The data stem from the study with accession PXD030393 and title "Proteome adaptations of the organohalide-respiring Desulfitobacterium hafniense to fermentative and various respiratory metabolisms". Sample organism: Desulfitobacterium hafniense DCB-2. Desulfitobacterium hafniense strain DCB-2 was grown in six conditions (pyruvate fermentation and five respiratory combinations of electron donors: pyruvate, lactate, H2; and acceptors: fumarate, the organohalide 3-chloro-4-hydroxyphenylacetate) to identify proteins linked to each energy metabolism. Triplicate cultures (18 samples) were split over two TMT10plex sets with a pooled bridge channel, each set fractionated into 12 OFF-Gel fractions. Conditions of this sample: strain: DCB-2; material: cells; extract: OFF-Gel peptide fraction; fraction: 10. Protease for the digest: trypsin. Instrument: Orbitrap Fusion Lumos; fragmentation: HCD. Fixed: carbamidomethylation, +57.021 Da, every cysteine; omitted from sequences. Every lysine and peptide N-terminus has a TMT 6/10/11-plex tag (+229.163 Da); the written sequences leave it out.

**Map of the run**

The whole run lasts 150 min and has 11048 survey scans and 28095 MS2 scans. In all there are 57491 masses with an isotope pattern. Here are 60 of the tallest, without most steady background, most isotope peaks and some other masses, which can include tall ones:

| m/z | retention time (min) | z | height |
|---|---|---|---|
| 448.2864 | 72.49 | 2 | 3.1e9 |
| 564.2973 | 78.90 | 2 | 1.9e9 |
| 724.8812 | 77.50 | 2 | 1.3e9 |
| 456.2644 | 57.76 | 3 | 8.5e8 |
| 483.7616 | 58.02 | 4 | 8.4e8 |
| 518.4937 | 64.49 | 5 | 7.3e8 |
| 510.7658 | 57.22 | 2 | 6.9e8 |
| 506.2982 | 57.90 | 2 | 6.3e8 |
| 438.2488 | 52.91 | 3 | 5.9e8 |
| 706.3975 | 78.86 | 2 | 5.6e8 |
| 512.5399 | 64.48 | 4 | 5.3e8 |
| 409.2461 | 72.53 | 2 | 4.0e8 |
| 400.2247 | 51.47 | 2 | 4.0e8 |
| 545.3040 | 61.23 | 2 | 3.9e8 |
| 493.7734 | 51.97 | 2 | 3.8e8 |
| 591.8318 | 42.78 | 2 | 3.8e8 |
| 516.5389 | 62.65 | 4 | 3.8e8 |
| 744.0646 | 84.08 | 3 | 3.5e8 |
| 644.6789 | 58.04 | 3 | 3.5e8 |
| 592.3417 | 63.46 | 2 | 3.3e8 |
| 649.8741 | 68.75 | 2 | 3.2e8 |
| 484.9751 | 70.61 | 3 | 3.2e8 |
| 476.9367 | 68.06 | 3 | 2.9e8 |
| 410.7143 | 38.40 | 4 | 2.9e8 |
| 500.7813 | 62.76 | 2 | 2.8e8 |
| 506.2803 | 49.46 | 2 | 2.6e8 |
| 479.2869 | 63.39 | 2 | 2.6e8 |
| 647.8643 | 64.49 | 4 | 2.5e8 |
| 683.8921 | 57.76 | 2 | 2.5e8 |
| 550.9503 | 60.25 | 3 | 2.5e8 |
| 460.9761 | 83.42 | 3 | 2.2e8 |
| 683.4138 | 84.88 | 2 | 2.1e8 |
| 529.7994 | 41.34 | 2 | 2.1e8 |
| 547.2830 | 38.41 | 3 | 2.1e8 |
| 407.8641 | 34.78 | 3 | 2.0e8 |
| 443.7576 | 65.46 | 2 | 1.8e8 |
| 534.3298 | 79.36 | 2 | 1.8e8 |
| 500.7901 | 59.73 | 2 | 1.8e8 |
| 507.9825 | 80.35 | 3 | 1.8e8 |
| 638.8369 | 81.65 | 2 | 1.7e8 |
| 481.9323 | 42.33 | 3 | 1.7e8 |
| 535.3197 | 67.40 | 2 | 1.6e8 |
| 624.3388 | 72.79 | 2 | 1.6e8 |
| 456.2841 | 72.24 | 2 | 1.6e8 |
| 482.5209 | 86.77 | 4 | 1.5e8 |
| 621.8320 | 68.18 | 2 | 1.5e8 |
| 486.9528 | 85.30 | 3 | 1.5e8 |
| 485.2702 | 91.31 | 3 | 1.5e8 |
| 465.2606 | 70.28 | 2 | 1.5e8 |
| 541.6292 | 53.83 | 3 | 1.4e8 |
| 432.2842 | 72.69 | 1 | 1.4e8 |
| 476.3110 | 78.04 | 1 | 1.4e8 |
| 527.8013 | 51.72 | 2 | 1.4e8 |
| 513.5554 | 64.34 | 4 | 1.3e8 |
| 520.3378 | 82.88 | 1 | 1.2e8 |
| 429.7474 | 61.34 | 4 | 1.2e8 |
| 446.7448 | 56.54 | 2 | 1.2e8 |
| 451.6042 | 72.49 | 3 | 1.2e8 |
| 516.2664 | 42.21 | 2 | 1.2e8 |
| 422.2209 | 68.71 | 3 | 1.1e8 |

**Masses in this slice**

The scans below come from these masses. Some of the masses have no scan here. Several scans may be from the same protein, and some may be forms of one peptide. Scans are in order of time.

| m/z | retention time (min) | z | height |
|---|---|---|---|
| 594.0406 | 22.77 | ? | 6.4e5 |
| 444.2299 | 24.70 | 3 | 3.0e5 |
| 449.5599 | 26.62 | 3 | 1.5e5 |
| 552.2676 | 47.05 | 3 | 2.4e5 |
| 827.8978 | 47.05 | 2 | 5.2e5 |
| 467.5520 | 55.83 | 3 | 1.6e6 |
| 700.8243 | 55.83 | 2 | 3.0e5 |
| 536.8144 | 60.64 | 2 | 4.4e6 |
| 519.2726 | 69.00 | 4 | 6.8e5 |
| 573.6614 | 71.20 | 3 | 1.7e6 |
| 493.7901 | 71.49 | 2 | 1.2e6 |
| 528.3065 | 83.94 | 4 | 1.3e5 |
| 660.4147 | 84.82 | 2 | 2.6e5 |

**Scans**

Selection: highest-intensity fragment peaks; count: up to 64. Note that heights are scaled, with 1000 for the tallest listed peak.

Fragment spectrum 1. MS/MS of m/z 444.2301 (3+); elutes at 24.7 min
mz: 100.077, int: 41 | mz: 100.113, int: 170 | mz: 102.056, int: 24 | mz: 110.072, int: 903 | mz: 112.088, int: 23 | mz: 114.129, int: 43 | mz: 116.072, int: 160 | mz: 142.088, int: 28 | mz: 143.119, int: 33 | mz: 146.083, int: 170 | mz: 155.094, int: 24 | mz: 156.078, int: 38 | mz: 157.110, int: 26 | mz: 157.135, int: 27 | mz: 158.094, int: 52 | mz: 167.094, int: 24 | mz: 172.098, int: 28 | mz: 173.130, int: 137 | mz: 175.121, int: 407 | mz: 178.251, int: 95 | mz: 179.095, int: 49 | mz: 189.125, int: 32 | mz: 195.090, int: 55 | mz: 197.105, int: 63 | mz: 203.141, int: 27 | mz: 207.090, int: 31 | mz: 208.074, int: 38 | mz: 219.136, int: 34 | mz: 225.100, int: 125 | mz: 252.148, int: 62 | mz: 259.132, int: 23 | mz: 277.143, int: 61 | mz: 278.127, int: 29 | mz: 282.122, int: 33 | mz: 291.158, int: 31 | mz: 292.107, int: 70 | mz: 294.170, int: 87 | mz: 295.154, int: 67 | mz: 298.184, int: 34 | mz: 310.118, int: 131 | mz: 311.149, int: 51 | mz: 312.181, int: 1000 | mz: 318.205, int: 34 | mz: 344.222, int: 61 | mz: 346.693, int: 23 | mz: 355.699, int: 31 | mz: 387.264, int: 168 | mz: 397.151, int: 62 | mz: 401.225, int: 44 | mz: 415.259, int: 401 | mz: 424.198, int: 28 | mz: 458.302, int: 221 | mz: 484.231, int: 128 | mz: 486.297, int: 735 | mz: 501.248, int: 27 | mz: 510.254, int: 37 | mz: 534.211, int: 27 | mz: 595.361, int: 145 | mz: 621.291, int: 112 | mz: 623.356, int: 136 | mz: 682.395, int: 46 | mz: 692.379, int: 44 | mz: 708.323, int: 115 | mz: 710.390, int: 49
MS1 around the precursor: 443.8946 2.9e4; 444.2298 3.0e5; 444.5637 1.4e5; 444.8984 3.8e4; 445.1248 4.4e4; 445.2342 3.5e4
ID: GGAAHSHGDHR
ID confidence: 0.95
Close rivals: -
Source protein: 3-phosphoshikimate 1-carboxyvinyltransferase (aroA, B8G2R0)
Labelled peaks:
m/z 312.181: y(2)+
m/z 110.072: H immonium
m/z 486.297: b(4)+
m/z 175.121: y(1)+
m/z 415.259: b(3)+
m/z 595.361: a(5)+
m/z 623.356: b(5)+
m/z 310.118: internal-HGD
m/z 484.231: y(4)+
m/z 225.100: internal-HS
m/z 708.323: y(6)+
m/z 621.291: y(5)+
m/z 294.170: y(2)-H2O+
m/z 295.154: y(2)-NH3+
m/z 197.105: internal-HS-CO
m/z 397.151: internal-SHGD
m/z 195.090: internal-HG
m/z 158.094: y(1)-NH3+
m/z 311.149: y(5)++
m/z 710.390: b(6)+
m/z 682.395: a(6)+
m/z 692.379: b(6)-H2O+
m/z 510.254: b(9)++
m/z 282.122: internal-SHG
m/z 355.699: b(6)++
m/z 207.090: internal-HS-H2O
m/z 501.248: b(9)-H2O++
m/z 157.110: y(1)-H2O+
m/z 167.094: internal-HG-CO
m/z 346.693: b(6)-H2O++
m/z 112.088: R-NH3 immonium

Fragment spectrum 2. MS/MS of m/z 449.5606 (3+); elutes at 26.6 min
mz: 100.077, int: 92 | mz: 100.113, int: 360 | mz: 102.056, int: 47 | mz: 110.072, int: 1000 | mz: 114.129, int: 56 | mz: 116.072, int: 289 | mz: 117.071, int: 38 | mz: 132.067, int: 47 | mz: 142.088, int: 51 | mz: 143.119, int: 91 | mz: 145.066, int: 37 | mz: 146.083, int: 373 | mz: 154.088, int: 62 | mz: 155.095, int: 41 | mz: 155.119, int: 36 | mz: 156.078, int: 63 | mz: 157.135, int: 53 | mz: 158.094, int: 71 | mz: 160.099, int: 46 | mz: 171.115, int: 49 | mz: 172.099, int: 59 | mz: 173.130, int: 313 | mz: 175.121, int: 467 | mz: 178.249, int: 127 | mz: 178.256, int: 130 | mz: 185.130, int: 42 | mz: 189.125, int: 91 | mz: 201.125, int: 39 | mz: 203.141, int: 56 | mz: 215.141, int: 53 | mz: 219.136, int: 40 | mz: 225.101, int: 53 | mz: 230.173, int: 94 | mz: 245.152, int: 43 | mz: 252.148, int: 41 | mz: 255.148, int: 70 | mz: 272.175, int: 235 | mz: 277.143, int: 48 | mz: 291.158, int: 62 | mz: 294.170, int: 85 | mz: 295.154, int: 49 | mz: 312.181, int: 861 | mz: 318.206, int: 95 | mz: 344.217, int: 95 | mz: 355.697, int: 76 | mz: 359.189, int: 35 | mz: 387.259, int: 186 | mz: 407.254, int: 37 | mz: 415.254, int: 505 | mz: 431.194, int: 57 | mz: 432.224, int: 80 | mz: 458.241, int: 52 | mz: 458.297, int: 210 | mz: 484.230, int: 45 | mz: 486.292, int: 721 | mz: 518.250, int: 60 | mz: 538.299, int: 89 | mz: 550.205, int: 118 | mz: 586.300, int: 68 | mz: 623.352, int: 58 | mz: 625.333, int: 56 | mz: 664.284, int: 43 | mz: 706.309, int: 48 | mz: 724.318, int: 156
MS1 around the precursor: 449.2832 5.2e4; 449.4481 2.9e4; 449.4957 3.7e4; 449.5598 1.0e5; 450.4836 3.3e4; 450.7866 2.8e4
Relative to scan 1, the neutral mass is about 15.99 Da heavier. Shared peaks include that scan's b(3)+, b(4)+, b(5)+, b(6)++, y(1)+, y(2)+ and y(4)+. Shifted by that mass, divided by the ion's charge: that scan's b(9)++ to 518.250, y(6)+ to 724.318.
ID: GGAAHSH(ox)GDHR
ID confidence: 0.90
Close rivals: -
Source protein: 3-phosphoshikimate 1-carboxyvinyltransferase (aroA, B8G2R0)
Labelled peaks:
m/z 110.072: H immonium
m/z 312.181: y(2)+
m/z 486.292: b(4)+
m/z 415.254: b(3)+
m/z 175.121: y(1)+
m/z 458.297: a(4)+
m/z 387.259: a(3)+
m/z 724.318: y(6)+
m/z 344.217: b(2)+
m/z 230.173: cleaved tag
m/z 294.170: y(2)-H2O+
m/z 432.224: b(7)++
m/z 355.697: b(6)++
m/z 158.094: y(1)-NH3+
m/z 518.250: b(9)++
m/z 623.352: b(5)+
m/z 431.194: y(7)++
m/z 225.101: internal-HS
m/z 295.154: y(2)-NH3+
m/z 706.309: y(6)-H2O+
m/z 484.230: y(4)+

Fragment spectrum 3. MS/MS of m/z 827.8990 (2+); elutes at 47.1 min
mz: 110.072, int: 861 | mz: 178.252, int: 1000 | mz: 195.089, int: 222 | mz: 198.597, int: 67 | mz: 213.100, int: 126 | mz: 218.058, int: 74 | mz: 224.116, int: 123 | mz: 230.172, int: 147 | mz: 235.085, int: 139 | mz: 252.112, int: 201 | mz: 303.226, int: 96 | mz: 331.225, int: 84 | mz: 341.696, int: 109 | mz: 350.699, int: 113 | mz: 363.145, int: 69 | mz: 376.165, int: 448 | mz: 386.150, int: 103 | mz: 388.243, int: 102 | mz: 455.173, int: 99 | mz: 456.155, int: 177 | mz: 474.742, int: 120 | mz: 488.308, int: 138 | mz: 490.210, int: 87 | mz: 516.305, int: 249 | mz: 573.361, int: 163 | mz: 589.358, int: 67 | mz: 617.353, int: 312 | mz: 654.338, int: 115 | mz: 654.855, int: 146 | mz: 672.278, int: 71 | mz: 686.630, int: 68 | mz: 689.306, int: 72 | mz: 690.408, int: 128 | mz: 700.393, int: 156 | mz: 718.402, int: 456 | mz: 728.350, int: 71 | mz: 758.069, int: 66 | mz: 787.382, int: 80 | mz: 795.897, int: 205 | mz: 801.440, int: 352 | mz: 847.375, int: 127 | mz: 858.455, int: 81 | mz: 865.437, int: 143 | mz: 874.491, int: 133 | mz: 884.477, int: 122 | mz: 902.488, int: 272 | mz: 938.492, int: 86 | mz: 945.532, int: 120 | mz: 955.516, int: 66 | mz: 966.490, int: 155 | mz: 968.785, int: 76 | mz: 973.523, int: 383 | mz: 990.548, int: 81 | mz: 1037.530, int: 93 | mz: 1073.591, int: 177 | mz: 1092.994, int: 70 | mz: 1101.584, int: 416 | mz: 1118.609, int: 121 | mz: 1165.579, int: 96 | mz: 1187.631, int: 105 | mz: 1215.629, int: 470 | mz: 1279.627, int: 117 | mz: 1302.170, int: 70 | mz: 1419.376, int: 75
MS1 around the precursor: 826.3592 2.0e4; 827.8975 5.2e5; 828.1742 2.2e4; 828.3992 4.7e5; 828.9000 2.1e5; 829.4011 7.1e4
ID: TGQTTM(ox)TAQNHGY
ID confidence: 0.99
Close rivals: -
Source protein: Carbamoyl phosphate synthase small chain (carA, B8FT11)
Labelled peaks:
m/z 110.072: H immonium
m/z 1215.629: b(10)-CH4SO+
m/z 718.402: b(5)+
m/z 376.165: y(3)+
m/z 1101.584: b(9)-CH4SO+
m/z 973.523: b(8)-CH4SO+
m/z 801.440: b(6)-CH4SO+
m/z 617.353: b(4)+
m/z 902.488: b(7)-CH4SO+
m/z 516.305: b(3)+
m/z 795.897: p-CH4SO++
m/z 700.393: b(5)-H2O+
m/z 966.490: b(7)+
m/z 230.172: cleaved tag
m/z 865.437: b(6)+
m/z 488.308: a(3)+
m/z 690.408: a(5)+
m/z 1279.627: b(10)+
m/z 388.243: b(2)+
m/z 303.226: a(1)+
m/z 1165.579: b(9)+
m/z 1037.530: b(8)+
m/z 490.210: y(4)+
m/z 938.492: a(7)+
m/z 331.225: b(1)+
m/z 689.306: y(6)+
m/z 672.278: y(6)-NH3+
m/z 728.350: b(12)-H2O++
m/z 589.358: a(4)+

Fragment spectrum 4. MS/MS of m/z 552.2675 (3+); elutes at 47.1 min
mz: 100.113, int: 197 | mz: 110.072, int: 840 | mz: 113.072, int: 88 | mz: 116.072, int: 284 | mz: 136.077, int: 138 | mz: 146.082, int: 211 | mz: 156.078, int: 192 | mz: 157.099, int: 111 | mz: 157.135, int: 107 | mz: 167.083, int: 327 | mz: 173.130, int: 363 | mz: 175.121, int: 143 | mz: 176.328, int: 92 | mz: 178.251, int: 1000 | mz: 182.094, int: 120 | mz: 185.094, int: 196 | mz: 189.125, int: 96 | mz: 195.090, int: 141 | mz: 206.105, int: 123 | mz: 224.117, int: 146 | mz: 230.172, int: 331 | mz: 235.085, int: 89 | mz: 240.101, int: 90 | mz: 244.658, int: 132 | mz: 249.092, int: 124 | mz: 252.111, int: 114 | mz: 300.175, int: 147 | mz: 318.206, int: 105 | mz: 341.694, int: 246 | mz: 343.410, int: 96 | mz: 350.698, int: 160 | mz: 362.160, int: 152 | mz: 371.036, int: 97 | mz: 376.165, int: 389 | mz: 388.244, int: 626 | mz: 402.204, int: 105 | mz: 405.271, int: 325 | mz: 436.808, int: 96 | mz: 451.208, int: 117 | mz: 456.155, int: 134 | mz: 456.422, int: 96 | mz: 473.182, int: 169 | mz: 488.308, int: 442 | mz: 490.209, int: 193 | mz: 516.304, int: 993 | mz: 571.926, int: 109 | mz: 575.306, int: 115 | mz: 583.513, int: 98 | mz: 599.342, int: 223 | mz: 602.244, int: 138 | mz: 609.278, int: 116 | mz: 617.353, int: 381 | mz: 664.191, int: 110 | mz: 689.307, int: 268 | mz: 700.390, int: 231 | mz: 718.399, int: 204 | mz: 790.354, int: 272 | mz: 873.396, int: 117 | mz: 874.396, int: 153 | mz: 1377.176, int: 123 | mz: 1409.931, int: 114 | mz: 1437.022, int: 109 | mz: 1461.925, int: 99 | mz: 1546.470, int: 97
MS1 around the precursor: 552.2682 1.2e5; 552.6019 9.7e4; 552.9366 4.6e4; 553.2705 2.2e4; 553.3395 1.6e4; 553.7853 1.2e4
Same neutral mass as scan 3, at another charge and at about the same time. The peaks in common include that scan's b(2)+, b(3)+, b(4)+, b(5)+, y(3)+, y(4)+ and y(6)+.
ID: TGQTTM(ox)TAQNHGY
ID confidence: 0.99
Close rivals: -
Source protein: Carbamoyl phosphate synthase small chain (carA, B8FT11)
Labelled peaks:
m/z 516.304: b(3)+
m/z 110.072: H immonium
m/z 388.244: b(2)+
m/z 488.308: a(3)+
m/z 376.165: y(3)+
m/z 617.353: b(4)+
m/z 230.172: cleaved tag
m/z 790.354: y(7)+
m/z 689.307: y(6)+
m/z 700.390: b(5)-H2O+
m/z 599.342: b(4)-H2O+
m/z 718.399: b(5)+
m/z 490.209: y(4)+
m/z 473.182: y(4)-NH3+
m/z 136.077: Y immonium
m/z 451.208: internal-AQNH
m/z 873.396: y(8)-CH4SO+

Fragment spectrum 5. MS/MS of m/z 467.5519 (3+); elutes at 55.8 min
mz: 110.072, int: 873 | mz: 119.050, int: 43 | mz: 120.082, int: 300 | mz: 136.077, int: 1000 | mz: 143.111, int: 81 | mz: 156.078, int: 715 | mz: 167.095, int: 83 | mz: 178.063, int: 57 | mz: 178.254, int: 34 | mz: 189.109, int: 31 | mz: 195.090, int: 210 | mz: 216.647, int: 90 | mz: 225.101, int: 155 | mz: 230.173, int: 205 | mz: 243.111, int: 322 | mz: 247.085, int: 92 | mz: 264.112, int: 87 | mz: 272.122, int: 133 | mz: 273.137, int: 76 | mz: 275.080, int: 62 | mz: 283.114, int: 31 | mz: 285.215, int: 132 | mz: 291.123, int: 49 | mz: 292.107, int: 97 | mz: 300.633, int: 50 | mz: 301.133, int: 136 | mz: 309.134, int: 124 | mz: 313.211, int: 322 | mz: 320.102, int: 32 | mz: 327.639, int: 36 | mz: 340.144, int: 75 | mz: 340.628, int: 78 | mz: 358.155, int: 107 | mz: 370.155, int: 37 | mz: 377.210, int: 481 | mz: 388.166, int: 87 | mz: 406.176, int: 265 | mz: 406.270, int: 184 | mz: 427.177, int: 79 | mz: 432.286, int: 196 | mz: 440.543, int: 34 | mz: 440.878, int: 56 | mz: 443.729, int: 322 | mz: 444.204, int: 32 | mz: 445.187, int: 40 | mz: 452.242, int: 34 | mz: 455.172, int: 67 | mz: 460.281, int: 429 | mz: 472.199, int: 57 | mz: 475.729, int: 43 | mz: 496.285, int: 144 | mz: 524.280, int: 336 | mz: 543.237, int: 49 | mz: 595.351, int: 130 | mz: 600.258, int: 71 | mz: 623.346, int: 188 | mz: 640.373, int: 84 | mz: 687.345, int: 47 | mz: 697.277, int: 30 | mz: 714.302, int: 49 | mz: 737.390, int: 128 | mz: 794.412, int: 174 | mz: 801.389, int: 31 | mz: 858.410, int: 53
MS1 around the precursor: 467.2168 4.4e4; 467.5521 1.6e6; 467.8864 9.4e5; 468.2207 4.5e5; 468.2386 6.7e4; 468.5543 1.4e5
ID: M(ox)FYNGHYSH
ID confidence: 0.99
Close rivals: -
Source protein: Acetolactate synthase (Dhaf_3617, B8FQU7)
Labelled peaks:
m/z 136.077: Y immonium
m/z 110.072: H immonium
m/z 156.078: y(1)+
m/z 377.210: b(1)+
m/z 460.281: b(2)-CH4SO+
m/z 524.280: b(2)+
m/z 243.111: y(2)+
m/z 120.082: F immonium
m/z 406.176: y(3)+
m/z 195.090: internal-GH
m/z 230.173: cleaved tag
m/z 623.346: b(3)-CH4SO+
m/z 794.412: b(5)-CH4SO+
m/z 225.101: y(2)-H2O+
m/z 496.285: a(2)+
m/z 301.133: internal-HY
m/z 272.122: y(4)++
m/z 737.390: b(4)-CH4SO+
m/z 309.134: internal-NGH
m/z 358.155: internal-GHY
m/z 388.166: y(3)-H2O+
m/z 167.095: internal-GH-CO
m/z 273.137: internal-HY-CO
m/z 600.258: y(5)+
m/z 472.199: internal-YNGH
m/z 858.410: b(5)+
m/z 300.633: y(5)++
m/z 714.302: y(6)+
m/z 543.237: y(4)+
m/z 687.345: b(3)+
m/z 445.187: internal-GHYS
m/z 801.389: b(4)+
m/z 697.277: y(6)-NH3+

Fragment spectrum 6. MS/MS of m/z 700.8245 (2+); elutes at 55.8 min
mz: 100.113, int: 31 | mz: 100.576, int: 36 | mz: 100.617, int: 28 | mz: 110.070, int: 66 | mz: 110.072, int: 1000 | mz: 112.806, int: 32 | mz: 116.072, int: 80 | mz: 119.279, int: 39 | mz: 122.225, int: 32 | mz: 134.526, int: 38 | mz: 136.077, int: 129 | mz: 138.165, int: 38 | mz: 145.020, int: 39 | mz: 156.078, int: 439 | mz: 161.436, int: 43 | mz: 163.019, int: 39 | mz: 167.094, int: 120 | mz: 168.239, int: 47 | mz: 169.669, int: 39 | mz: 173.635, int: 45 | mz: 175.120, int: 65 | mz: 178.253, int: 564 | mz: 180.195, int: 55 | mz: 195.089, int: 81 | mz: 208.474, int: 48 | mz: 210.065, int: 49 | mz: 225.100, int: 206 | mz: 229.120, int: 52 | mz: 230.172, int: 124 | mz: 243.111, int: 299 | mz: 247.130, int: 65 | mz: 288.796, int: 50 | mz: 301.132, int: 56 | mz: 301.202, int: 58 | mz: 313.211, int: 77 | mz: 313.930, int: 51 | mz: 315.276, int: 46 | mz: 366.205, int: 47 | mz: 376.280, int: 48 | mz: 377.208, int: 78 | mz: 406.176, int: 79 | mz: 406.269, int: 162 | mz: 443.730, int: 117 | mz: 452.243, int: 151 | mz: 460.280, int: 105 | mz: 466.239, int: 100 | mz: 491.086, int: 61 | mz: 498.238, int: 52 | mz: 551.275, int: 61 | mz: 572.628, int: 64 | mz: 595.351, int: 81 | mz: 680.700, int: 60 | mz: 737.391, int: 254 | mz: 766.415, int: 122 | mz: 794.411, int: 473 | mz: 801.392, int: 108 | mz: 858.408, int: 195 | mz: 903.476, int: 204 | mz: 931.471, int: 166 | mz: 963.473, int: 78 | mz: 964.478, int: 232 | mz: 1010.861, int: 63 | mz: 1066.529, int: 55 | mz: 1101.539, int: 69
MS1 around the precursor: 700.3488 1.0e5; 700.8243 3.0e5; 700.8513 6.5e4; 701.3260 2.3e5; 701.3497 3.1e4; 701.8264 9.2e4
Same neutral mass as scan 5, at another charge and at about the same time. Shared peaks include scan 5's b(1)+, b(4)+, b(5)+, y(1)+, y(2)+ and y(3)+.
ID: M(ox)FYNGHYSH
ID confidence: 0.99
Close rivals: -
Source protein: Acetolactate synthase (Dhaf_3617, B8FQU7)
Labelled peaks:
m/z 110.072: H immonium
m/z 794.411: b(5)-CH4SO+
m/z 156.078: y(1)+
m/z 243.111: y(2)+
m/z 737.391: b(4)-CH4SO+
m/z 225.100: y(2)-H2O+
m/z 858.408: b(5)+
m/z 931.471: b(6)-CH4SO+
m/z 136.077: Y immonium
m/z 230.172: cleaved tag
m/z 801.392: b(4)+
m/z 460.280: b(2)-CH4SO+
m/z 406.176: y(3)+
m/z 377.208: b(1)+
m/z 498.238: b(6)++

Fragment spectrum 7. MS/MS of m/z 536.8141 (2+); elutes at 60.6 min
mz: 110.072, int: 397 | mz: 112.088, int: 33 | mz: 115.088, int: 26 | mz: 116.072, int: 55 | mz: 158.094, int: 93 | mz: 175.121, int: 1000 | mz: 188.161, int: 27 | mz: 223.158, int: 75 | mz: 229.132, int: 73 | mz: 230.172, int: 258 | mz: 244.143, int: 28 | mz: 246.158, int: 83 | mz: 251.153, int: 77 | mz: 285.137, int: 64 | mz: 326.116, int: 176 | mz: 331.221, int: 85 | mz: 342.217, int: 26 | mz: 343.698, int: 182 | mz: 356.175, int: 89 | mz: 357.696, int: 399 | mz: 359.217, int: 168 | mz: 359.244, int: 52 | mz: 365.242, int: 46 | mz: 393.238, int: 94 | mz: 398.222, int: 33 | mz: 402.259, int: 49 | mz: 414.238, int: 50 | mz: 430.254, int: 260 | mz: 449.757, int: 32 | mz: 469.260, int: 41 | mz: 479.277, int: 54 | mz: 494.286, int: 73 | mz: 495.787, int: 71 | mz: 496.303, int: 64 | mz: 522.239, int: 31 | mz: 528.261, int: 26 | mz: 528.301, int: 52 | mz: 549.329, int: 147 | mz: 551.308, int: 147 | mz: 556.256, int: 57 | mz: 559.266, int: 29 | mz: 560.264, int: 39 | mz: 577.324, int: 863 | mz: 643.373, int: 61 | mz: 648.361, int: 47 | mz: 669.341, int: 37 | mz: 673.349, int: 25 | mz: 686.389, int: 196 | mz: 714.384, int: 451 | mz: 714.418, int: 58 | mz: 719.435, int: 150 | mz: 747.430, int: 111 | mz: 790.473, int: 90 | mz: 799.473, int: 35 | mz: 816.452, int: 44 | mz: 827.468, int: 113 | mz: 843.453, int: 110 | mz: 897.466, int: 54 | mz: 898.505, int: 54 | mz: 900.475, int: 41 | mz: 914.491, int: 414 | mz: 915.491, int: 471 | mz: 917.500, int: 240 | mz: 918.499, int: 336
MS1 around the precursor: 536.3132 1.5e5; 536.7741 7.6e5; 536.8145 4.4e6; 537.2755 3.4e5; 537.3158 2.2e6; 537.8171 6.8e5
ID: EAFHIAR
ID confidence: 0.99
Close rivals: -
Source protein: Acetolactate synthase (Dhaf_3617, B8FQU7)
Labelled peaks:
m/z 175.121: y(1)+
m/z 577.324: b(3)+
m/z 714.384: b(4)+
m/z 357.696: b(4)++
m/z 110.072: H immonium
m/z 430.254: b(2)+
m/z 230.172: cleaved tag
m/z 686.389: a(4)+
m/z 359.217: b(1)+
m/z 549.329: a(3)+
m/z 827.468: b(5)+
m/z 158.094: y(1)-NH3+
m/z 356.175: internal-AFH
m/z 331.221: a(1)+
m/z 246.158: y(2)+
m/z 251.153: internal-HI
m/z 223.158: internal-HI-CO
m/z 229.132: y(2)-NH3+
m/z 285.137: internal-FH
m/z 496.303: y(4)+
m/z 643.373: y(5)+
m/z 714.418: y(6)+
m/z 898.505: b(6)+
m/z 479.277: y(4)-NH3+
m/z 359.244: y(3)+
m/z 528.301: p-NH3++
m/z 414.238: b(5)++
m/z 402.259: a(2)+
m/z 469.260: internal-AFHI
m/z 799.473: a(5)+
m/z 112.088: R-NH3 immonium
m/z 398.222: internal-FHI
m/z 449.757: b(6)++
m/z 342.217: y(3)-NH3+

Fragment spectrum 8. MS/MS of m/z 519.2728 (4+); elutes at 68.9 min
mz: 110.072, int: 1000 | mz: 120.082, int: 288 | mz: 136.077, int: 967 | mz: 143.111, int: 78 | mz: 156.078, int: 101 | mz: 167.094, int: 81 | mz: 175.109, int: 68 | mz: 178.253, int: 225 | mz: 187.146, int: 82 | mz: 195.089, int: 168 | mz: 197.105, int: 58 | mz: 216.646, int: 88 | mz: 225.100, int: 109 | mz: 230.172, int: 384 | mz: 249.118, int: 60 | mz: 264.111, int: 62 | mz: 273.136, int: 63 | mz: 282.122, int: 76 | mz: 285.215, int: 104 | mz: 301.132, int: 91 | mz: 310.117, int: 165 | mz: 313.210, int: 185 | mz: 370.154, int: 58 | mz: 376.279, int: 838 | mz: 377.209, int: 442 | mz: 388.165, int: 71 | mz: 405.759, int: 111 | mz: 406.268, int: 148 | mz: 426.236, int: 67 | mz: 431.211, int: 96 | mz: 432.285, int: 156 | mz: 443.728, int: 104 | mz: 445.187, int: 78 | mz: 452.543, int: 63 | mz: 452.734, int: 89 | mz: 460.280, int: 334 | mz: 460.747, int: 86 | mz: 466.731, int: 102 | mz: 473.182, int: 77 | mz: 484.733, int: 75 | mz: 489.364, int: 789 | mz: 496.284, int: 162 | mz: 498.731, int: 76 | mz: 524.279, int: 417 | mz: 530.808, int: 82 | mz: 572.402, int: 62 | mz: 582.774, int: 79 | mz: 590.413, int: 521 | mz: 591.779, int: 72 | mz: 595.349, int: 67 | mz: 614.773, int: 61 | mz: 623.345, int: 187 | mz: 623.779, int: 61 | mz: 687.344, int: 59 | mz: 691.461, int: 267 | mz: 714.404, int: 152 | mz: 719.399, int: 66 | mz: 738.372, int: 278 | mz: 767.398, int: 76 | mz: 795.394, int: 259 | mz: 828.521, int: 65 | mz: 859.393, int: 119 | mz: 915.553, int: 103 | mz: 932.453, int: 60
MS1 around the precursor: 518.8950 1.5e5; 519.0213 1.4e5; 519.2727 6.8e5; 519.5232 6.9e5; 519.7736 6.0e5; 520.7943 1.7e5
Against scan 5, this peptide measures about 673.43 Da heavier. Shared peaks include that scan's b(1)+, b(2)+ and b(3)+.
ID: M(ox)FYN(deam)GHYSHTTLK
ID confidence: 0.95
Close rivals: -
Source protein: Acetolactate synthase (Dhaf_3617, B8FQU7)
Labelled peaks:
m/z 110.072: H immonium
m/z 136.077: Y immonium
m/z 376.279: y(1)+
m/z 489.364: y(2)+
m/z 590.413: y(3)+
m/z 377.209: b(1)+
m/z 524.279: b(2)+
m/z 230.172: cleaved tag
m/z 460.280: b(2)-CH4SO+
m/z 120.082: F immonium
m/z 738.372: b(4)-CH4SO+
m/z 691.461: y(4)+
m/z 795.394: b(5)-CH4SO+
m/z 623.345: b(3)-CH4SO+
m/z 195.089: internal-GH
m/z 310.117: internal-N(deam)GH
m/z 496.284: a(2)+
m/z 859.393: b(5)+
m/z 405.759: y(5)-H2O++
m/z 225.100: internal-SH
m/z 915.553: y(6)+
m/z 301.132: internal-HY
m/z 530.808: y(7)-H2O++
m/z 167.094: internal-GH-CO
m/z 445.187: internal-GHYS
m/z 473.182: internal-YN(deam)GH
m/z 498.731: b(6)++
m/z 388.165: internal-HYS
m/z 828.521: y(5)+
m/z 273.136: internal-HY-CO
m/z 572.402: y(3)-H2O+
m/z 623.779: b(8)++
m/z 614.773: b(8)-H2O++
m/z 932.453: b(6)-CH4SO+
m/z 687.344: b(3)+
m/z 197.105: internal-SH-CO
m/z 370.154: internal-HYS-H2O

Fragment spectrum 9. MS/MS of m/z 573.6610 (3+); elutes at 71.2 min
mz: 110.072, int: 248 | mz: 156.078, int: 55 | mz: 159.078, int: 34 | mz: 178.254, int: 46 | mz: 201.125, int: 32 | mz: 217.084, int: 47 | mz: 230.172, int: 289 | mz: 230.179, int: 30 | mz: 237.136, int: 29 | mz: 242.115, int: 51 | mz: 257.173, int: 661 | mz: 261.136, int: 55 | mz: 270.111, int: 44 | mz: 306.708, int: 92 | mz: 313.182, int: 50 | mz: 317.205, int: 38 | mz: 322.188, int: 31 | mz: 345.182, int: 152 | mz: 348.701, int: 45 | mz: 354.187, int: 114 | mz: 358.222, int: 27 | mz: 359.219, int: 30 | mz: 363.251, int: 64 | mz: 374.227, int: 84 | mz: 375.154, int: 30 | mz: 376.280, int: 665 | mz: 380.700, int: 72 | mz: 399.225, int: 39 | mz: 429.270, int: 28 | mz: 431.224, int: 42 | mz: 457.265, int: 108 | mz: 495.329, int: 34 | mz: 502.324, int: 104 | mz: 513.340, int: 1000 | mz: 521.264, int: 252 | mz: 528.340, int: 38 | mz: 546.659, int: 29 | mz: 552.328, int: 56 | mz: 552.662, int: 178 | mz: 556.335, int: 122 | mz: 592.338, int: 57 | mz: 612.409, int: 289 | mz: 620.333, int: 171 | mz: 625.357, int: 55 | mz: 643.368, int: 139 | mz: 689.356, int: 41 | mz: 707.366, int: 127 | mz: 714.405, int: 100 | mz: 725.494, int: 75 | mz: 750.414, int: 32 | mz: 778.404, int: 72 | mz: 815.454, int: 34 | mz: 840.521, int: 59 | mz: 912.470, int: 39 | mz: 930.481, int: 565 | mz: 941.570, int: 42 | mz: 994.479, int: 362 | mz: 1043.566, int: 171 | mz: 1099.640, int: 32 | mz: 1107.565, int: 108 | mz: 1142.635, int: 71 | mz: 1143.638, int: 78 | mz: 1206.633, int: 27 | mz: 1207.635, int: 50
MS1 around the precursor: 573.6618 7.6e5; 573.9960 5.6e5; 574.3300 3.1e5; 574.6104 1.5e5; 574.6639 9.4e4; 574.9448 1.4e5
ID: SGM(ox)VSATDLVHK
ID confidence: 0.99
Close rivals: -
Source protein: Putative PAS/PAC sensor protein (Dhaf_1612, B8FPD5)
Labelled peaks:
m/z 513.340: y(2)+
m/z 376.280: y(1)+
m/z 257.173: y(2)++
m/z 930.481: b(8)-CH4SO+
m/z 994.479: b(8)+
m/z 612.409: y(3)+
m/z 230.172: cleaved tag
m/z 521.264: b(3)+
m/z 110.072: H immonium
m/z 620.333: b(4)+
m/z 1043.566: b(9)-CH4SO+
m/z 643.368: b(5)-CH4SO+
m/z 707.366: b(5)+
m/z 556.335: b(4)-CH4SO+
m/z 457.265: b(3)-CH4SO+
m/z 1107.565: b(9)+
m/z 714.405: b(6)-CH4SO+
m/z 306.708: y(3)++
m/z 374.227: b(2)+
m/z 1143.638: b(10)-CH4SO+ isotope
m/z 725.494: y(4)+
m/z 778.404: b(6)+
m/z 1142.635: b(10)-CH4SO+
m/z 363.251: y(4)++
m/z 840.521: y(5)+
m/z 592.338: a(4)+
m/z 552.328: p-CH4SO+++
m/z 217.084: internal-TD
m/z 941.570: y(6)+
m/z 689.356: b(5)-H2O+
m/z 317.205: b(1)+
m/z 159.078: internal-SA
m/z 495.329: y(2)-H2O+
m/z 815.454: b(7)-CH4SO+
m/z 750.414: a(6)+
m/z 1099.640: y(8)+
m/z 375.154: internal-SATD
m/z 237.136: internal-VH
m/z 1206.633: b(10)+

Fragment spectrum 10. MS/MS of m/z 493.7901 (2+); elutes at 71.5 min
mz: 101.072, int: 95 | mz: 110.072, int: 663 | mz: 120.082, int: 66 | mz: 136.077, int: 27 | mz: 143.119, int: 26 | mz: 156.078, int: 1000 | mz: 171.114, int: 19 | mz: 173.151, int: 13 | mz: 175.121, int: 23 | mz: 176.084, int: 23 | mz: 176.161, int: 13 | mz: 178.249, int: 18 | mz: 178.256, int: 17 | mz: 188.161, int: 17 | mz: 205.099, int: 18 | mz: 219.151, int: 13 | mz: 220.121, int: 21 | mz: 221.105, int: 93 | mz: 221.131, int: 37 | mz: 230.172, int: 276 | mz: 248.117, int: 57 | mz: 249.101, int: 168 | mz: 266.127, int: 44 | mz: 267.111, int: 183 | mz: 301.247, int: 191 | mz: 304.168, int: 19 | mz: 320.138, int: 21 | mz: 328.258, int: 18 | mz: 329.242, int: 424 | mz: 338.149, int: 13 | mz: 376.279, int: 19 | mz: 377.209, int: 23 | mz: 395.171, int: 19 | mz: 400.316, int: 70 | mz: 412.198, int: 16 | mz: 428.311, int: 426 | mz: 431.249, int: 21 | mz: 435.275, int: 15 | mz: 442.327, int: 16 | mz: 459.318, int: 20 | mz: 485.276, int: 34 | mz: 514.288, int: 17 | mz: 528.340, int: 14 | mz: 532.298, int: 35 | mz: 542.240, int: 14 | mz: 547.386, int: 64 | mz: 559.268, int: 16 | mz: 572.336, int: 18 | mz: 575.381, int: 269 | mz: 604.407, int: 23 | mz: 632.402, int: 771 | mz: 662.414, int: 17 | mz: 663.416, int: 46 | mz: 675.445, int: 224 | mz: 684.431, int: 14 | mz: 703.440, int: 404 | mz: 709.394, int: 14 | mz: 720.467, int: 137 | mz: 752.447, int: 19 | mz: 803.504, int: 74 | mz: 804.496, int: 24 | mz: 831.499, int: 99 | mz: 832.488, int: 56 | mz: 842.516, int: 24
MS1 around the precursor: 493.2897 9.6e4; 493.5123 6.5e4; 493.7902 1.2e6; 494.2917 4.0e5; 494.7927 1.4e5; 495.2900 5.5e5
ID: not identified

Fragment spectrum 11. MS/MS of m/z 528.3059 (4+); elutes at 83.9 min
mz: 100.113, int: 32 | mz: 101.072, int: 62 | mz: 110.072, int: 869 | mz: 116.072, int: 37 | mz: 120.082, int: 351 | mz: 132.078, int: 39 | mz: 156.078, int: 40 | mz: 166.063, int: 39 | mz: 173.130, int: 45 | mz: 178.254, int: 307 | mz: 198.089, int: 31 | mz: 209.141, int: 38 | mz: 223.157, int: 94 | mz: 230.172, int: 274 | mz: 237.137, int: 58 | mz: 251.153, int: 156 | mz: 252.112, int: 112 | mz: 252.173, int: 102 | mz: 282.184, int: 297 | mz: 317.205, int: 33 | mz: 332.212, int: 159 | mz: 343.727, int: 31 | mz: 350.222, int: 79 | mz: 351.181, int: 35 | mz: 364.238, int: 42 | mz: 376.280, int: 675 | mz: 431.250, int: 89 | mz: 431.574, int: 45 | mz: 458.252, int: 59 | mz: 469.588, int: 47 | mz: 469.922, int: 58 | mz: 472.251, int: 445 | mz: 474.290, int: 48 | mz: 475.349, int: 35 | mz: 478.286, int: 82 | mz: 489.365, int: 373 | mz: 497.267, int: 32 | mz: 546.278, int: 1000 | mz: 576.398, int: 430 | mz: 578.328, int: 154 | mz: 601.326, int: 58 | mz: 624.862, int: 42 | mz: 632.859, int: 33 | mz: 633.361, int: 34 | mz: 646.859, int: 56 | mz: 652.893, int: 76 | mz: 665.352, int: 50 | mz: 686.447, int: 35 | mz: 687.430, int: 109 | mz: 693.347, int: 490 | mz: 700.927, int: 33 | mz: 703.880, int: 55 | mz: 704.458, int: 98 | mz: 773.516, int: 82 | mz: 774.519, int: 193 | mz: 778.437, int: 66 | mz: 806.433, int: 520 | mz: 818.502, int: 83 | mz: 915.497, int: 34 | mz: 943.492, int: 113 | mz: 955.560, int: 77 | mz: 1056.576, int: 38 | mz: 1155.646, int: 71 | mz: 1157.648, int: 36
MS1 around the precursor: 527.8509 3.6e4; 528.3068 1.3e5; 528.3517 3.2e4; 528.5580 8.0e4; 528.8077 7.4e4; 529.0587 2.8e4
ID: SNDFLHLVHNQSLK
ID confidence: 0.99
Close rivals: -
Source protein: ABC transporter related (Dhaf_4261, B8FUJ6)
Labelled peaks:
m/z 546.278: b(3)+
m/z 110.072: H immonium
m/z 376.280: y(1)+
m/z 806.433: b(5)+
m/z 693.347: b(4)+
m/z 472.251: b(6)++
m/z 576.398: y(3)+
m/z 489.365: y(2)+
m/z 120.082: F immonium
m/z 230.172: cleaved tag
m/z 251.153: internal-LH
m/z 578.328: b(8)++
m/z 943.492: b(6)+
m/z 252.112: internal-HN
m/z 687.430: y(4)-NH3+
m/z 704.458: y(4)+
m/z 223.157: internal-LH-CO
m/z 431.250: b(2)+
m/z 818.502: y(5)+
m/z 478.286: y(6)++
m/z 350.222: internal-HLV
m/z 955.560: y(6)+
m/z 652.893: y(9)++
m/z 1155.646: b(8)+
m/z 778.437: a(5)+
m/z 101.072: Q immonium
m/z 237.137: internal-VH
m/z 469.922: b(10)+++ isotope
m/z 646.859: b(9)++
m/z 703.880: b(10)++
m/z 665.352: a(4)+
m/z 469.588: b(10)+++
m/z 431.574: b(9)+++
m/z 364.238: internal-LHL
m/z 1056.576: b(7)+
m/z 209.141: internal-VH-CO
m/z 351.181: internal-VHN
m/z 686.447: y(4)-H2O+
m/z 915.497: a(6)+
m/z 317.205: b(1)+
m/z 700.927: y(10)-NH3++
m/z 343.727: y(4)-H2O++

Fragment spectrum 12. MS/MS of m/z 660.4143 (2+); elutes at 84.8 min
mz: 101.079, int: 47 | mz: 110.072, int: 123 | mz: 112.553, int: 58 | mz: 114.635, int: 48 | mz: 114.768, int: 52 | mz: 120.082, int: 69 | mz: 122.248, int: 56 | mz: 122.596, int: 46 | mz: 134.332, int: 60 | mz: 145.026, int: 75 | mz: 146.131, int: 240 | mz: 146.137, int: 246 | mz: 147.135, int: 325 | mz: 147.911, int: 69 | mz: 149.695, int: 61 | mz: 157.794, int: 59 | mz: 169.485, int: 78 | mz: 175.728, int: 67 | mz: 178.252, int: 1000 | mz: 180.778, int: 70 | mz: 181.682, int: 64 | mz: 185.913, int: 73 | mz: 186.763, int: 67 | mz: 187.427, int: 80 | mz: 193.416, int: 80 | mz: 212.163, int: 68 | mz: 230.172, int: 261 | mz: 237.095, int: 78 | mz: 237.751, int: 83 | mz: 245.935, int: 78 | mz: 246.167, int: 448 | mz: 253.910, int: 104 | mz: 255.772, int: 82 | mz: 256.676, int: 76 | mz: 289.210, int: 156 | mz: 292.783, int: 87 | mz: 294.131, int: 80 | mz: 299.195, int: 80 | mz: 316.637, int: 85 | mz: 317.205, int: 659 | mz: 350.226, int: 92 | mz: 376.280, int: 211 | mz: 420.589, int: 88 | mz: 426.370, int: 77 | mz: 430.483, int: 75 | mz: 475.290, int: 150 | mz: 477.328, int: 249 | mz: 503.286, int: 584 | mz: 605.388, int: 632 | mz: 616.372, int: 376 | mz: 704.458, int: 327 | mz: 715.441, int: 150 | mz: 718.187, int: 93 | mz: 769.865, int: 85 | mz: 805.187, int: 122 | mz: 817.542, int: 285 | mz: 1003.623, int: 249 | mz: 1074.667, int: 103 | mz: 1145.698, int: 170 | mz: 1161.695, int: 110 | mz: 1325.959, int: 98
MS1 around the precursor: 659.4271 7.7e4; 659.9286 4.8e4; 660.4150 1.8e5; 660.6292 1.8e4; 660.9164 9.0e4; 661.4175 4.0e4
ID: no confident match

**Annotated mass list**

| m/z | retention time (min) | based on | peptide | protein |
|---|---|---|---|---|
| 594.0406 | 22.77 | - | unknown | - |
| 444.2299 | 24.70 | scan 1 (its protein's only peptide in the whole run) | GGAAHSHGDHR | aroA (rests on one peptide) |
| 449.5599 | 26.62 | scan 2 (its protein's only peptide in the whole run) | GGAAHSH(ox)GDHR | aroA (rests on one peptide) |
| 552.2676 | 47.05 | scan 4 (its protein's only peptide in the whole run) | TGQTTM(ox)TAQNHGY | carA (rests on one peptide) |
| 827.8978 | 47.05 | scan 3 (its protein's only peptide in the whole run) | TGQTTM(ox)TAQNHGY | carA (rests on one peptide) |
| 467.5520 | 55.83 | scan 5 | M(ox)FYNGHYSH | Acetolactate synthase (B8FQU7) |
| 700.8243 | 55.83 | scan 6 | M(ox)FYNGHYSH | Acetolactate synthase (B8FQU7) |
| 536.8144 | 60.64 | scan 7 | EAFHIAR | Acetolactate synthase (B8FQU7) |
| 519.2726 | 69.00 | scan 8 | M(ox)FYN(deam)GHYSHTTLK | Acetolactate synthase (B8FQU7) |
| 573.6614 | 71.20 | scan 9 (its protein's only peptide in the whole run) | SGM(ox)VSATDLVHK | Putative PAS/PAC sensor protein (B8FPD5) (rests on one peptide) |
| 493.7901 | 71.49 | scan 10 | unknown | - |
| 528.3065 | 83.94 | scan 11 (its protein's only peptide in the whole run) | SNDFLHLVHNQSLK | ABC transporter related (B8FUJ6) (rests on one peptide) |
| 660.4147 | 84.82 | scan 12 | unknown | - |

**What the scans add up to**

- Scans 5, 6, 7 and 8: 3 peptides of Acetolactate synthase (Dhaf_3617, B8FQU7). These scans cover residues 142-148 and 483-495 of its 563 residues.